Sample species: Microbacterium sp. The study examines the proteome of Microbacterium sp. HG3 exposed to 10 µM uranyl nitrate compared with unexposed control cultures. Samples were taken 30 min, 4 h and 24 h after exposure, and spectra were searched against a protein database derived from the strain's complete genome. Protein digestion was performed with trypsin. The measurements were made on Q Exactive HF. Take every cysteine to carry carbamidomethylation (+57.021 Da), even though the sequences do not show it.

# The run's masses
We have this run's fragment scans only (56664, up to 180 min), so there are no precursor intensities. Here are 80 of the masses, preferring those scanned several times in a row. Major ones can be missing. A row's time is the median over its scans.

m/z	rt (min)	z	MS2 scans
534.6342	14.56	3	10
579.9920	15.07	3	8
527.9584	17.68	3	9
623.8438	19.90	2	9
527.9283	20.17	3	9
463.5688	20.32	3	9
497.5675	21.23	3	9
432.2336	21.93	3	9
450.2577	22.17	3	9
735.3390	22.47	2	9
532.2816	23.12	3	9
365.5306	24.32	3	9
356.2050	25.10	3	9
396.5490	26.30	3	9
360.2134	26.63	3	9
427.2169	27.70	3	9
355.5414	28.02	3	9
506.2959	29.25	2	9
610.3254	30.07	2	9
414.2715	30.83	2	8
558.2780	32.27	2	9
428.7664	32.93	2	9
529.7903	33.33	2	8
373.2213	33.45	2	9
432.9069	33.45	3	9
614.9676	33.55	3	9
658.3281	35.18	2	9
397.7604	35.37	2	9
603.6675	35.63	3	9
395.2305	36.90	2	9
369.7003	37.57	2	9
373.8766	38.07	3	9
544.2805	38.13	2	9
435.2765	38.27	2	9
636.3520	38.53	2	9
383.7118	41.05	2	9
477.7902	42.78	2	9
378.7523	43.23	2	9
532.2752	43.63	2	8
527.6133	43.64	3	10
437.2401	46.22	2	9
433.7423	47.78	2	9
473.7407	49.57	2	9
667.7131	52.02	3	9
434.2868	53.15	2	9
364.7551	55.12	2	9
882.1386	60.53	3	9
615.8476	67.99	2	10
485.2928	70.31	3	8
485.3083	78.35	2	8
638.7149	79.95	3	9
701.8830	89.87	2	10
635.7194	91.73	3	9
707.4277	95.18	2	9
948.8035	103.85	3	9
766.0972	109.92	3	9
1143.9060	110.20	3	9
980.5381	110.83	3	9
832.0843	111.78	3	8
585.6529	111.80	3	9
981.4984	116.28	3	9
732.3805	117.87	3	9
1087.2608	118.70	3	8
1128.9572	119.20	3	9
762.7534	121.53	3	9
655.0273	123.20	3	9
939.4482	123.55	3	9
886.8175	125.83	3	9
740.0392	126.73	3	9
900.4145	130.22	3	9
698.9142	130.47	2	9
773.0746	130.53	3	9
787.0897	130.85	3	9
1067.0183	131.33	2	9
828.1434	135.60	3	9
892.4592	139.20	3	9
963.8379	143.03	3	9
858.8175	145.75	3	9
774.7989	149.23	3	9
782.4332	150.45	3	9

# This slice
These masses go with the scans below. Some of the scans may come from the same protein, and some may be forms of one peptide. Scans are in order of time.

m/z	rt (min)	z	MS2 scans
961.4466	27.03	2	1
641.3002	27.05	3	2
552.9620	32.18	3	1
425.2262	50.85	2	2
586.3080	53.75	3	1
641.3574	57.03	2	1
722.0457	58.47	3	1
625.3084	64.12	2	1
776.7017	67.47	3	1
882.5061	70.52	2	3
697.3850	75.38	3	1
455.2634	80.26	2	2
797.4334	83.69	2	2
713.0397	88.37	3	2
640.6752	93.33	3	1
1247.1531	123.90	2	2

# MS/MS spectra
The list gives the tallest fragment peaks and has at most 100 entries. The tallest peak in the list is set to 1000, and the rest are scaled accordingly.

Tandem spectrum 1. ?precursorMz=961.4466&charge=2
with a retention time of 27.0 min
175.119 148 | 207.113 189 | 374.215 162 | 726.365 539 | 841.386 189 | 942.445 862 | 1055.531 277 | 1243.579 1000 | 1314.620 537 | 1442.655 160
Ranked matches:
#1 SFTGSQAGMITDSQHGAAR	very strong
From: Aspartate kinase (NMQ05_13965, A0ACD4B3Z8, Microbacterium maritypicum)
Peak labels: 175.119 y1 +R, 374.215 y4 +GAA, 726.365 y7 +SQH, 841.386 y8 +D, 942.445 y9 +T, 1055.531 y10 +I, 1243.579 y12 +GM, 1314.620 y13 +A, 1442.655 y14 +Q, 207.113 a2

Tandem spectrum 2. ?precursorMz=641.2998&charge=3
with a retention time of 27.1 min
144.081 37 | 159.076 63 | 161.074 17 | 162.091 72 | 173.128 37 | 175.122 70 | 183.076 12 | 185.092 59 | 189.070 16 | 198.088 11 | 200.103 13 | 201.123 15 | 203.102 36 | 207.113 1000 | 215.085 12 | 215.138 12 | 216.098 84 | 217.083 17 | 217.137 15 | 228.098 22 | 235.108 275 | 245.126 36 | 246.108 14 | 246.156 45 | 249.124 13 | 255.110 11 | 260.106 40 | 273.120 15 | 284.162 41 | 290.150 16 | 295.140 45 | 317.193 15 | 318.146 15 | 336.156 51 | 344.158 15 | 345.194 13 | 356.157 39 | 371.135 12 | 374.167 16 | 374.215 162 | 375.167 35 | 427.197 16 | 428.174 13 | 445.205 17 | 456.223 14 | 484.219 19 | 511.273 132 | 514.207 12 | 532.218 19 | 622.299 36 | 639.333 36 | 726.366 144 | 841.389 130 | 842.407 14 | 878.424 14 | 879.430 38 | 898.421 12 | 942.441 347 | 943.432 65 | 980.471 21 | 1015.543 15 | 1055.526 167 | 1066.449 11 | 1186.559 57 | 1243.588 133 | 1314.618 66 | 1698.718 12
The same neutral mass as scan 1, in a different charge state and at about the same time. Recurring here: that scan's y1, y4, y7, y8, y9, y10, y12 and y13.
Ranked matches:
#1 SFTGSQAGMITDSQHGAAR	very strong
From: Aspartate kinase (NMQ05_13965, A0ACD4B3Z8, Microbacterium maritypicum)
Peak labels: 175.122 y1 +R, 246.156 y2 +A, 317.193 y3 +A, 374.215 y4 +G, 511.273 y5 +H, 639.333 y6 +Q, 726.366 y7 +S, 841.389 y8 +D, 942.441 y9 +T, 1055.526 y10 +I, 1186.559 y11 +M, 1243.588 y12 +G, 622.299 y12++, 1314.618 y13 +A, 235.108 b2 +SF, 336.156 b3 +T, 318.146 b3-H2O, 375.167 b4-H2O, 207.113 a2, 159.076 internal TG, 161.074 internal GM-CO, 189.070 internal GM, 198.088 internal SQ-H2O, 200.103 internal QA, 215.138 internal IT, 216.098 internal SQ, 217.083 internal TD, 228.098 internal TGS-H2O, 246.108 internal TGS, 249.124 internal FT, 255.110 internal GSQ-H2O, 260.106 internal AGM, 273.120 internal GSQ, 344.158 internal GSQA, 374.167 internal TGSQ

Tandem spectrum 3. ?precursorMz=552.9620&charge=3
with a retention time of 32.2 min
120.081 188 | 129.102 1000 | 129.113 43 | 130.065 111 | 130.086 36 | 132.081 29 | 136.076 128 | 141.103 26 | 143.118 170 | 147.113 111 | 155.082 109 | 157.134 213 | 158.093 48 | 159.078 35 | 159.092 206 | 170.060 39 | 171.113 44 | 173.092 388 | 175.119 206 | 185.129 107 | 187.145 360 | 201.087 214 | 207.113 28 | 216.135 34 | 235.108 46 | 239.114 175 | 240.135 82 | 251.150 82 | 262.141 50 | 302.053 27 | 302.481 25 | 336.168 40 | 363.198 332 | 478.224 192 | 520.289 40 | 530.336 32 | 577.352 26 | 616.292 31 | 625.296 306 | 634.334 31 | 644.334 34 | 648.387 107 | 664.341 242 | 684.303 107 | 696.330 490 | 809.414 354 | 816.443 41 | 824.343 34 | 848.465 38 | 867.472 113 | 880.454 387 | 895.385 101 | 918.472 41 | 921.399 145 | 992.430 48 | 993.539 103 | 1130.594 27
Ranked matches:
#1 AEKPTHLAIAFDTSR	very strong
Peak labels: 175.119 y1 +R, 363.198 y3 +TS, 478.224 y4 +D, 625.296 y5 +F, 696.330 y6 +A, 809.414 y7 +I, 880.454 y8 +A, 993.539 y9 +L, 1130.594 y10 +H, 201.087 b2 +AE, 664.341 b6, 848.465 b8 +LA, 158.093 y1-NH3, 173.092 a2, 157.134 internal LA-CO, 185.129 internal LA, 239.114 internal TH, 251.150 internal HL, 336.168 internal PTH, 520.289 internal PTHLA, 120.081 imm. F, 129.113 imm. R

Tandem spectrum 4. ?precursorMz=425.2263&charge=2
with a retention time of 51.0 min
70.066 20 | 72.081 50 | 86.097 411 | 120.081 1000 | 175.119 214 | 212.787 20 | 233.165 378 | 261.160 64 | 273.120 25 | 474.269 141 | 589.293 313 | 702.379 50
Ranked matches:
#1 FLDALDR	very strong
From: Proline dehydrogenase family protein (NMQ05_15905, A0ACD4B523, Microbacterium maritypicum)
Peak labels: 175.119 y1 +R, 474.269 y4 +ALD, 589.293 y5 +D, 702.379 y6 +L, 261.160 b2 +FL, 273.120 y2-NH3, 233.165 a2, 86.097 imm. L/I, 120.081 imm. F

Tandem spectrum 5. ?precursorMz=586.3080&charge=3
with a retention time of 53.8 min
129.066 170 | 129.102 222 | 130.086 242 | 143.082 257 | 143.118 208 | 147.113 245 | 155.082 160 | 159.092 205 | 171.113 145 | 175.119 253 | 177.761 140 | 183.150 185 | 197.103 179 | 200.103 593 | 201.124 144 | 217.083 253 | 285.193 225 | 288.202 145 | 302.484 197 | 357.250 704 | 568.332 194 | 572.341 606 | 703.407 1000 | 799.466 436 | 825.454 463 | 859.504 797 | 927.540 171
Ranked matches:
#1 TDAATVEAAGAGGLSGAPLK	strong
From: Dihydroorotate dehydrogenase (quinone) (pyrD, A0A147F7L2, Microbacterium testaceum)
Peak labels: 147.113 y1 +K, 357.250 y3 +PL, 572.341 y6 +SGA, 799.466 y9 +GGL, 927.540 y11 +GA, 217.083 b2 +TD, 129.102 y1-H2O, 130.086 y1-NH3, 200.103 internal AAG

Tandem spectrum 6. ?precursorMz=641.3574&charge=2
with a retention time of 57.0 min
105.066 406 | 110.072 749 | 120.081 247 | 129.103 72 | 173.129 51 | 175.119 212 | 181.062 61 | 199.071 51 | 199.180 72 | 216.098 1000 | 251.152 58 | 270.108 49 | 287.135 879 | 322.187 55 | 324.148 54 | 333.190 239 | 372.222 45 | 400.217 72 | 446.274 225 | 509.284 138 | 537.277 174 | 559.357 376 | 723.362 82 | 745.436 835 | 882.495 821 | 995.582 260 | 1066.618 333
Ranked matches:
#1 SQALHWLIGTR	very strong
Peak labels: 175.119 y1 +R, 333.190 y3 +GT, 446.274 y4 +I, 559.357 y5 +L, 745.436 y6 +W, 882.495 y7 +H, 995.582 y8 +L, 1066.618 y9 +A, 216.098 b2 +SQ, 287.135 b3 +A, 400.217 b4 +L, 537.277 b5 +H, 723.362 b6 +W, 199.071 b2-NH3, 270.108 b3-NH3, 372.222 a4, 509.284 a5, 251.152 internal LH, 322.187 internal ALH, 324.148 internal HW, 110.072 imm. H

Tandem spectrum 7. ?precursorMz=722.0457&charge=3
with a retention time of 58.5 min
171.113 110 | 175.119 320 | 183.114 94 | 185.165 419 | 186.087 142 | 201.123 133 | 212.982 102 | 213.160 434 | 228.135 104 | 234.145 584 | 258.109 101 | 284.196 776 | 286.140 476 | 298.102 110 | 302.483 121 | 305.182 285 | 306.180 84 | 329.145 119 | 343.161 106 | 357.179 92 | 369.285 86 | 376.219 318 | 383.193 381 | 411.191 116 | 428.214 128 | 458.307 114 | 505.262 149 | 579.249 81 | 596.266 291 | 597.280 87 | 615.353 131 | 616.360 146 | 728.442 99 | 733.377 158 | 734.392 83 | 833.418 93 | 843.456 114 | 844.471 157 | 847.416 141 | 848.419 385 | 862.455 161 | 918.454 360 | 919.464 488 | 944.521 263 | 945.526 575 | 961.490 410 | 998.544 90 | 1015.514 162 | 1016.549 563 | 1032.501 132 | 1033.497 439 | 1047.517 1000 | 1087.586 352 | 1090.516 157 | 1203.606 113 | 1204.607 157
Ranked matches:
#1 AEGLRPTHVLEGAEMDAVLR	strong
Peak labels: 175.119 y1 +R, 458.307 y4 +AVL, 833.418 y7 +EMD, 1090.516 y10 +EGA, 1203.606 y11 +L, 258.109 b3 +AEG, 862.455 b8, 1204.607 y11 isotope

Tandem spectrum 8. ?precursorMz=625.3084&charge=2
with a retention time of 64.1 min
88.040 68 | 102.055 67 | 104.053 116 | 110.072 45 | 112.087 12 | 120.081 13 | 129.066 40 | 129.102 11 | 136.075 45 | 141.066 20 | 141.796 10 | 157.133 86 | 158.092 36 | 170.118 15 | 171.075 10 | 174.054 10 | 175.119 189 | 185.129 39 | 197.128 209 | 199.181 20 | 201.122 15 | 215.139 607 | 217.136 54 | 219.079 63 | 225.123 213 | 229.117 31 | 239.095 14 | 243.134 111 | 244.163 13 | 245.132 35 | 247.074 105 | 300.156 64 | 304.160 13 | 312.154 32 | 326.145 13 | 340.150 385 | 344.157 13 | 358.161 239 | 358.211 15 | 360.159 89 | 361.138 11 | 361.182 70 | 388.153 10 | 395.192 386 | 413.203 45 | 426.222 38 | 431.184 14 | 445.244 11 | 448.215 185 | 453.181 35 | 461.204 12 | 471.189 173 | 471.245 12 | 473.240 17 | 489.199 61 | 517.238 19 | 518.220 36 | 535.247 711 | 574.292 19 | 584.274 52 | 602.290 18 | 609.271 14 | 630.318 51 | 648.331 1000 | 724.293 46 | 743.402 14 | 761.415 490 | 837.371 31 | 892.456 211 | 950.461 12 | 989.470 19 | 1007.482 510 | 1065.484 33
Ranked matches:
#1 ELDMLLSSGER	very strong
From: Aspartate kinase (NMQ05_13965, A0ACD4B3Z8, Microbacterium maritypicum)
Peak labels: 175.119 y1 +R, 304.160 y2 +E, 361.182 y3 +G, 448.215 y4 +S, 535.247 y5 +S, 648.331 y6 +L, 761.415 y7 +L, 892.456 y8 +M, 1007.482 y9 +D, 243.134 b2 +EL, 358.161 b3 +D, 489.199 b4 +M, 602.290 b5 +L, 158.092 y1-NH3, 344.157 y3-NH3, 431.184 y4-NH3, 517.238 y5-H2O, 518.220 y5-NH3, 630.318 y6-H2O, 743.402 y7-H2O, 989.470 y9-H2O, 225.123 b2-H2O, 340.150 b3-H2O, 471.189 b4-H2O, 584.274 b5-H2O, 102.055 a1, 215.139 a2, 461.204 a4, 574.292 a5, 201.122 internal LS, 217.136 internal ML-CO, 219.079 internal DM-CO, 229.117 internal LD, 245.132 internal ML, 247.074 internal DM, 360.159 internal LDM, 361.138 internal SSGE, 473.240 internal LDML, 88.040 imm. D, 104.053 imm. M, 112.087 imm. R-NH3

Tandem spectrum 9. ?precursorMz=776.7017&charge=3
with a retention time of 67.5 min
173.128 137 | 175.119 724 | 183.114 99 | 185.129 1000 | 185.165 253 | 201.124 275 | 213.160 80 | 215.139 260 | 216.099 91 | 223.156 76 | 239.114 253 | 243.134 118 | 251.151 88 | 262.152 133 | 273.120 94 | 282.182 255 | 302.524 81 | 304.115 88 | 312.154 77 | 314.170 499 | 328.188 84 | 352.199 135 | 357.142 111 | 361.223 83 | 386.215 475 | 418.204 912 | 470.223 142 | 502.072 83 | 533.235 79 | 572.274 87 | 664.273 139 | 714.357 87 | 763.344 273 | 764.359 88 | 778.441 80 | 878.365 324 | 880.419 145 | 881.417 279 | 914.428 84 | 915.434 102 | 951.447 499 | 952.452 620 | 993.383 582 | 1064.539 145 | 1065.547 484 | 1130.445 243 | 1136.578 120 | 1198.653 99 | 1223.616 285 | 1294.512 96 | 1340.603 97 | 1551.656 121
Ranked matches:
#1 ALEITHLGSLYHDDVMDGADR	very strong
From: Polyprenyl synthetase family protein (F6W70_02825, A0AAD3X3J1, Microbacterium maritypicum)
Peak labels: 175.119 y1 +R, 418.204 y4 +GAD, 533.235 y5 +D, 664.273 y6 +M, 763.344 y7 +V, 878.365 y8 +D, 993.383 y9 +D, 1130.445 y10 +H, 185.129 b2 +AL, 314.170 b3 +E, 778.441 b7, 1198.653 b11, 273.120 y2-NH3, 173.128 internal SL-CO, 183.114 internal SL-H2O, 201.124 internal SL, 215.139 internal IT, 223.156 internal HL-CO, 239.114 internal TH, 243.134 internal LE, 251.151 internal HL, 352.199 internal ITH

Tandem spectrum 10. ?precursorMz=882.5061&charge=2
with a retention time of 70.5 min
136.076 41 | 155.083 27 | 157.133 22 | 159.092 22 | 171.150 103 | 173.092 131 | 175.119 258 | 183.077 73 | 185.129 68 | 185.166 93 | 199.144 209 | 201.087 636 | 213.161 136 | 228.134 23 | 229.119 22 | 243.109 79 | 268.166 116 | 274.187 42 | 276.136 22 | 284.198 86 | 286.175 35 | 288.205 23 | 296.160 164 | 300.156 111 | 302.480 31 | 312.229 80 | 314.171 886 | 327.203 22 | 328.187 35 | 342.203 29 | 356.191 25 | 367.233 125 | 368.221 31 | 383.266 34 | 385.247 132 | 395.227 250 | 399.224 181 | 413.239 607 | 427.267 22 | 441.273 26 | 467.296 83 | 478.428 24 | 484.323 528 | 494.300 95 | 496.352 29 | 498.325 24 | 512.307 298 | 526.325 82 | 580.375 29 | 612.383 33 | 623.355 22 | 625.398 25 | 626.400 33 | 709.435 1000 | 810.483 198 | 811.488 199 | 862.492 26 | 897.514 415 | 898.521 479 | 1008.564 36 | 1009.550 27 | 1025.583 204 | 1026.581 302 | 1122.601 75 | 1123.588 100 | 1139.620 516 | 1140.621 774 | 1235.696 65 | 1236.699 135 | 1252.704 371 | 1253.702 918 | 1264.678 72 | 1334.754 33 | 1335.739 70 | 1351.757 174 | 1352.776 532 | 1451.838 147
Ranked matches:
#1 EAIVVLNQSTPGAPLVR	very strong
Peak labels: 175.119 y1 +R, 274.187 y2 +V, 484.323 y4 +PL, 612.383 y6 +GA, 709.435 y7 +P, 810.483 y8 +T, 897.514 y9 +S, 1025.583 y10 +Q, 1139.620 y11 +N, 1252.704 y12 +L, 1351.757 y13 +V, 201.087 b2 +EA, 314.171 b3 +I, 413.239 b4 +V, 512.307 b5 +V, 625.398 b6 +L, 467.296 y4-NH3, 1334.754 y13-NH3, 183.077 b2-H2O, 296.160 b3-H2O, 395.227 b4-H2O, 494.300 b5-H2O, 173.092 a2, 286.175 a3, 385.247 a4, 155.083 internal PG, 157.133 internal AI-CO, 171.150 internal VV-CO, 185.129 internal AI, 185.166 internal IV-CO, 199.144 internal VV, 213.161 internal IV, 228.134 internal LN, 243.109 internal NQ, 284.198 internal AIV, 312.229 internal IVV, 327.203 internal VLN, 356.191 internal LNQ, 383.266 internal AIVV, 811.488 y8 isotope

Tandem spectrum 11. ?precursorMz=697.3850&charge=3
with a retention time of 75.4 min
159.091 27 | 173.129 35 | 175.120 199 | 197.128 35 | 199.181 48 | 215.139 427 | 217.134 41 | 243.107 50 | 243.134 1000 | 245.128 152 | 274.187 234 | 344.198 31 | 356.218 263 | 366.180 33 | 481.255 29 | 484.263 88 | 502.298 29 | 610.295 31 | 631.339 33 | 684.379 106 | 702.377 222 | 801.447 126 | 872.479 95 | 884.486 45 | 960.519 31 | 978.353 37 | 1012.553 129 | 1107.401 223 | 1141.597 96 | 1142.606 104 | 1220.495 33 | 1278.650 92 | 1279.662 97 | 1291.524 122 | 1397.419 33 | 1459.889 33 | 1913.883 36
Ranked matches:
#1 IELLPFVHEQSISITAHR	very strong
From: Proline dehydrogenase family protein (NMQ05_15905, A0ACD4B523, Microbacterium maritypicum)
Peak labels: 175.120 y1 +R, 484.263 y4 +TAH, 684.379 y6 +SI, 1012.553 y9 +QSI, 1141.597 y10 +E, 1278.650 y11 +H, 243.134 b2 +IE, 356.218 b3 +L, 215.139 a2, 217.134 internal PF-CO, 245.128 internal PF, 344.198 internal PFV, 366.180 internal VHE, 481.255 internal PFVH, 610.295 internal PFVHE, 1142.606 y10 isotope, 1279.662 y11 isotope

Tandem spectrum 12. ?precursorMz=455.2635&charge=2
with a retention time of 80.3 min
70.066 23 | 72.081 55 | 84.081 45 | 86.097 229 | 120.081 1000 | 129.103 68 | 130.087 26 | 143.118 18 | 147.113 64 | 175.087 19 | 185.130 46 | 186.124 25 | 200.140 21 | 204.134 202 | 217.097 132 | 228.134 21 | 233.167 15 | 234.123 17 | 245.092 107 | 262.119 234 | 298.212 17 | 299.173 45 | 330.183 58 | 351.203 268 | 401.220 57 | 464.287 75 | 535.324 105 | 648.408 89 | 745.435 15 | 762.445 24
Ranked matches:
#1 FNLAIFGK	very strong
Peak labels: 147.113 y1 +K, 204.134 y2 +G, 351.203 y3 +F, 464.287 y4 +I, 535.324 y5 +A, 648.408 y6 +L, 762.445 y7 +N, 262.119 b2 +FN, 129.103 y1-H2O, 130.087 y1-NH3, 186.124 y2-H2O, 245.092 b2-NH3, 234.123 a2, 185.130 internal LA, 200.140 internal NL-CO, 228.134 internal NL, 298.212 internal LAI, 299.173 internal NLA, 84.081 imm. K-NH3, 86.097 imm. L/I, 120.081 imm. F

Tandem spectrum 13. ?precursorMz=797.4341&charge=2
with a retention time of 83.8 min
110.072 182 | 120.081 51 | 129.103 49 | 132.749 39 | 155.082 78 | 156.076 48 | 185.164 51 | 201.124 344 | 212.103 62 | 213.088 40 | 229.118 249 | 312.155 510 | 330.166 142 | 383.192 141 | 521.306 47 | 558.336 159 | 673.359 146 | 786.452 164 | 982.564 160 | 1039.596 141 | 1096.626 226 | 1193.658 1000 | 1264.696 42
Ranked matches:
#1 DLTAPGGPVLDNLGVR	very strong
Peak labels: 558.336 y5, 673.359 y6 +D, 786.452 y7 +L, 982.564 y9 +PV, 1039.596 y10 +G, 1096.626 y11 +G, 1193.658 y12 +P, 1264.696 y13 +A, 229.118 b2 +DL, 330.166 b3 +T, 312.155 b3-H2O, 383.192 b4-H2O, 201.124 a2, 155.082 internal PG, 212.103 internal PGG, 521.306 internal PGGPVL

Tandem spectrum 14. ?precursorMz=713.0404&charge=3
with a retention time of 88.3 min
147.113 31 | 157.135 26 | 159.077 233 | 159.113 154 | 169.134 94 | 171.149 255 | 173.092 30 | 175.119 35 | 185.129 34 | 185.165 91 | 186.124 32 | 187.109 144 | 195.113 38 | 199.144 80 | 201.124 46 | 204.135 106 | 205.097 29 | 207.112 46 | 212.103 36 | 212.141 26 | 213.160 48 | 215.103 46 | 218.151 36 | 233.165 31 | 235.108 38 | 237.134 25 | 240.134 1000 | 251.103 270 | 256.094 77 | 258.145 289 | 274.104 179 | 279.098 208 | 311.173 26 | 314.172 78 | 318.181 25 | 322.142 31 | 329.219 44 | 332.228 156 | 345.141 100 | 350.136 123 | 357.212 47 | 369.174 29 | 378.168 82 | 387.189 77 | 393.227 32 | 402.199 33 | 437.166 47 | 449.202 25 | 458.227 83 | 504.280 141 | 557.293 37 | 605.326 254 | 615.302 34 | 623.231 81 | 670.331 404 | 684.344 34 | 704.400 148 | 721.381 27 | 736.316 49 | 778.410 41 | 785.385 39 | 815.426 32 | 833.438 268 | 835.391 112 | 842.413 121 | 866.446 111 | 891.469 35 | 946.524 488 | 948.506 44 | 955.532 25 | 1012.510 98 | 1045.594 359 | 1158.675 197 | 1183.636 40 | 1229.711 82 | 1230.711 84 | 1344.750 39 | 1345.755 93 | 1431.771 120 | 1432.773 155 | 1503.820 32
Ranked matches:
#1 ASVVDYASDALVIEVTGDKGK	very strong
From: Acetolactate synthase small subunit (ilvN, A0ACD4B1K7, Microbacterium maritypicum)
Peak labels: 147.113 y1 +K, 204.135 y2 +G, 332.228 y3 +K, 504.280 y5 +GD, 605.326 y6 +T, 704.400 y7 +V, 833.438 y8 +E, 946.524 y9 +I, 1045.594 y10 +V, 1158.675 y11 +L, 1229.711 y12 +A, 1344.750 y13 +D, 1431.771 y14 +S, 159.077 b2 +AS, 258.145 b3 +V, 357.212 b4 +V, 186.124 y2-H2O, 187.109 y2-NH3, 815.426 y8-H2O, 240.134 b3-H2O, 329.219 a4, 157.135 internal AL-CO, 171.149 internal VV-CO, 185.129 internal AL, 185.165 internal LV-CO, 199.144 internal VV, 201.124 internal VT, 207.112 internal YA-CO, 213.160 internal LV, 215.103 internal VD, 235.108 internal YA, 251.103 internal DY-CO, 256.094 internal ASD-H2O, 274.104 internal ASD, 279.098 internal DY, 314.172 internal VVD, 322.142 internal YAS, 345.141 internal ASDA, 350.136 internal DYA, 378.168 internal VDY, 387.189 internal SDAL, 402.199 internal TGDK, 437.166 internal DYAS, 449.202 internal VDYA, 1230.711 y12 isotope, 1432.773 y14 isotope
Another precursor seems to contribute: VHGVYNPVLFGLGTAM[Oxidation]TFAK [z=3] - 218.151 y2, 237.134 b2, 393.227 b4, 670.331 b6, 684.344 y6, 785.385 y7, 842.413 y8, 1012.510 y10

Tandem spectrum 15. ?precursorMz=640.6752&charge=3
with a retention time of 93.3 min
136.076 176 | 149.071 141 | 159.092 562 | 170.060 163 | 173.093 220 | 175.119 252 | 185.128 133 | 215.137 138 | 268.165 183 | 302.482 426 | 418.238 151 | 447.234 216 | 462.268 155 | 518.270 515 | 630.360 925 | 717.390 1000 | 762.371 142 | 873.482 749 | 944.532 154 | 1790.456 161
Ranked matches:
#1 ATIYDVAELAGVSPATVSR	strong
From: LacI family transcriptional regulator (F6W70_00885, A0AAD3X6A8, Microbacterium maritypicum)
Peak labels: 175.119 y1 +R, 462.268 y4 +TVS, 630.360 y6 +PA, 717.390 y7 +S, 873.482 y9 +GV, 944.532 y10 +A, 173.093 b2 +AT, 268.165 b3-H2O, 185.128 internal LA, 136.076 imm. Y

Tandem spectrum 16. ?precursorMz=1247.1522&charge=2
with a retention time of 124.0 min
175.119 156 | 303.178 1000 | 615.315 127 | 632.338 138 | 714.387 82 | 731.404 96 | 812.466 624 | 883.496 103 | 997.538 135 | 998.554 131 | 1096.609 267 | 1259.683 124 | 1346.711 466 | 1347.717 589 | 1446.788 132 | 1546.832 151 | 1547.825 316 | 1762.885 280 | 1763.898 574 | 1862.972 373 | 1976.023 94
Ranked matches:
#1 GVFTNIVSETVSYVNAPLLADQR	very strong
Peak labels: 175.119 y1 +R, 303.178 y2 +Q, 812.466 y7, 883.496 y8 +A, 997.538 y9 +N, 1096.609 y10 +V, 1259.683 y11 +Y, 1346.711 y12 +S, 1546.832 y14 +TV, 1762.885 y16 +SE, 632.338 b6, 731.404 b7 +V, 615.315 b6-NH3, 714.387 b7-NH3, 1347.717 y12 isotope, 1763.898 y16 isotope

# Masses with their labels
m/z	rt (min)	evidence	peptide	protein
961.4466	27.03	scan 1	SFTGSQAGMITDSQHGAAR	Aspartate kinase (A0ACD4B3Z8)
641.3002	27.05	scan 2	SFTGSQAGMITDSQHGAAR	Aspartate kinase (A0ACD4B3Z8)
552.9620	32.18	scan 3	AEKPTHLAIAFDTSR	-
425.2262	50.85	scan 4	FLDALDR	Proline dehydrogenase family protein (A0ACD4B523)
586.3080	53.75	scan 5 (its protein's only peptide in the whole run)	TDAATVEAAGAGGLSGAPLK	pyrD (rests on one peptide)
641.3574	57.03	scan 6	SQALHWLIGTR	-
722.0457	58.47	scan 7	AEGLRPTHVLEGAEMDAVLR	-
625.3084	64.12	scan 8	ELDMLLSSGER	Aspartate kinase (A0ACD4B3Z8)
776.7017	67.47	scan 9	ALEITHLGSLYHDDVMDGADR	Polyprenyl synthetase family protein (A0AAD3X3J1)
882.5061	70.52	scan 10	EAIVVLNQSTPGAPLVR	-
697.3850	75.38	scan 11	IELLPFVHEQSISITAHR	Proline dehydrogenase family protein (A0ACD4B523)
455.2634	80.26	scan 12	FNLAIFGK	-
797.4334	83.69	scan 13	DLTAPGGPVLDNLGVR	-
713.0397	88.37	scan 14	ASVVDYASDALVIEVTGDKGK	ilvN
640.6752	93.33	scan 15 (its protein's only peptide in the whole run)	ATIYDVAELAGVSPATVSR	LacI family transcriptional regulator (A0AAD3X6A8) (rests on one peptide)
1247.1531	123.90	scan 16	GVFTNIVSETVSYVNAPLLADQR	-

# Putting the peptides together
- Scans 1, 2 and 8: 2 peptides of Aspartate kinase (NMQ05_13965, A0ACD4B3Z8, Microbacterium maritypicum). These scans cover residues 65-75 and 94-112 of its 426 residues.
- Scans 4 and 11: 2 peptides of Proline dehydrogenase family protein (NMQ05_15905, A0ACD4B523, Microbacterium maritypicum). These scans cover residues 441-447 and 1187-1204 of its 1216 residues.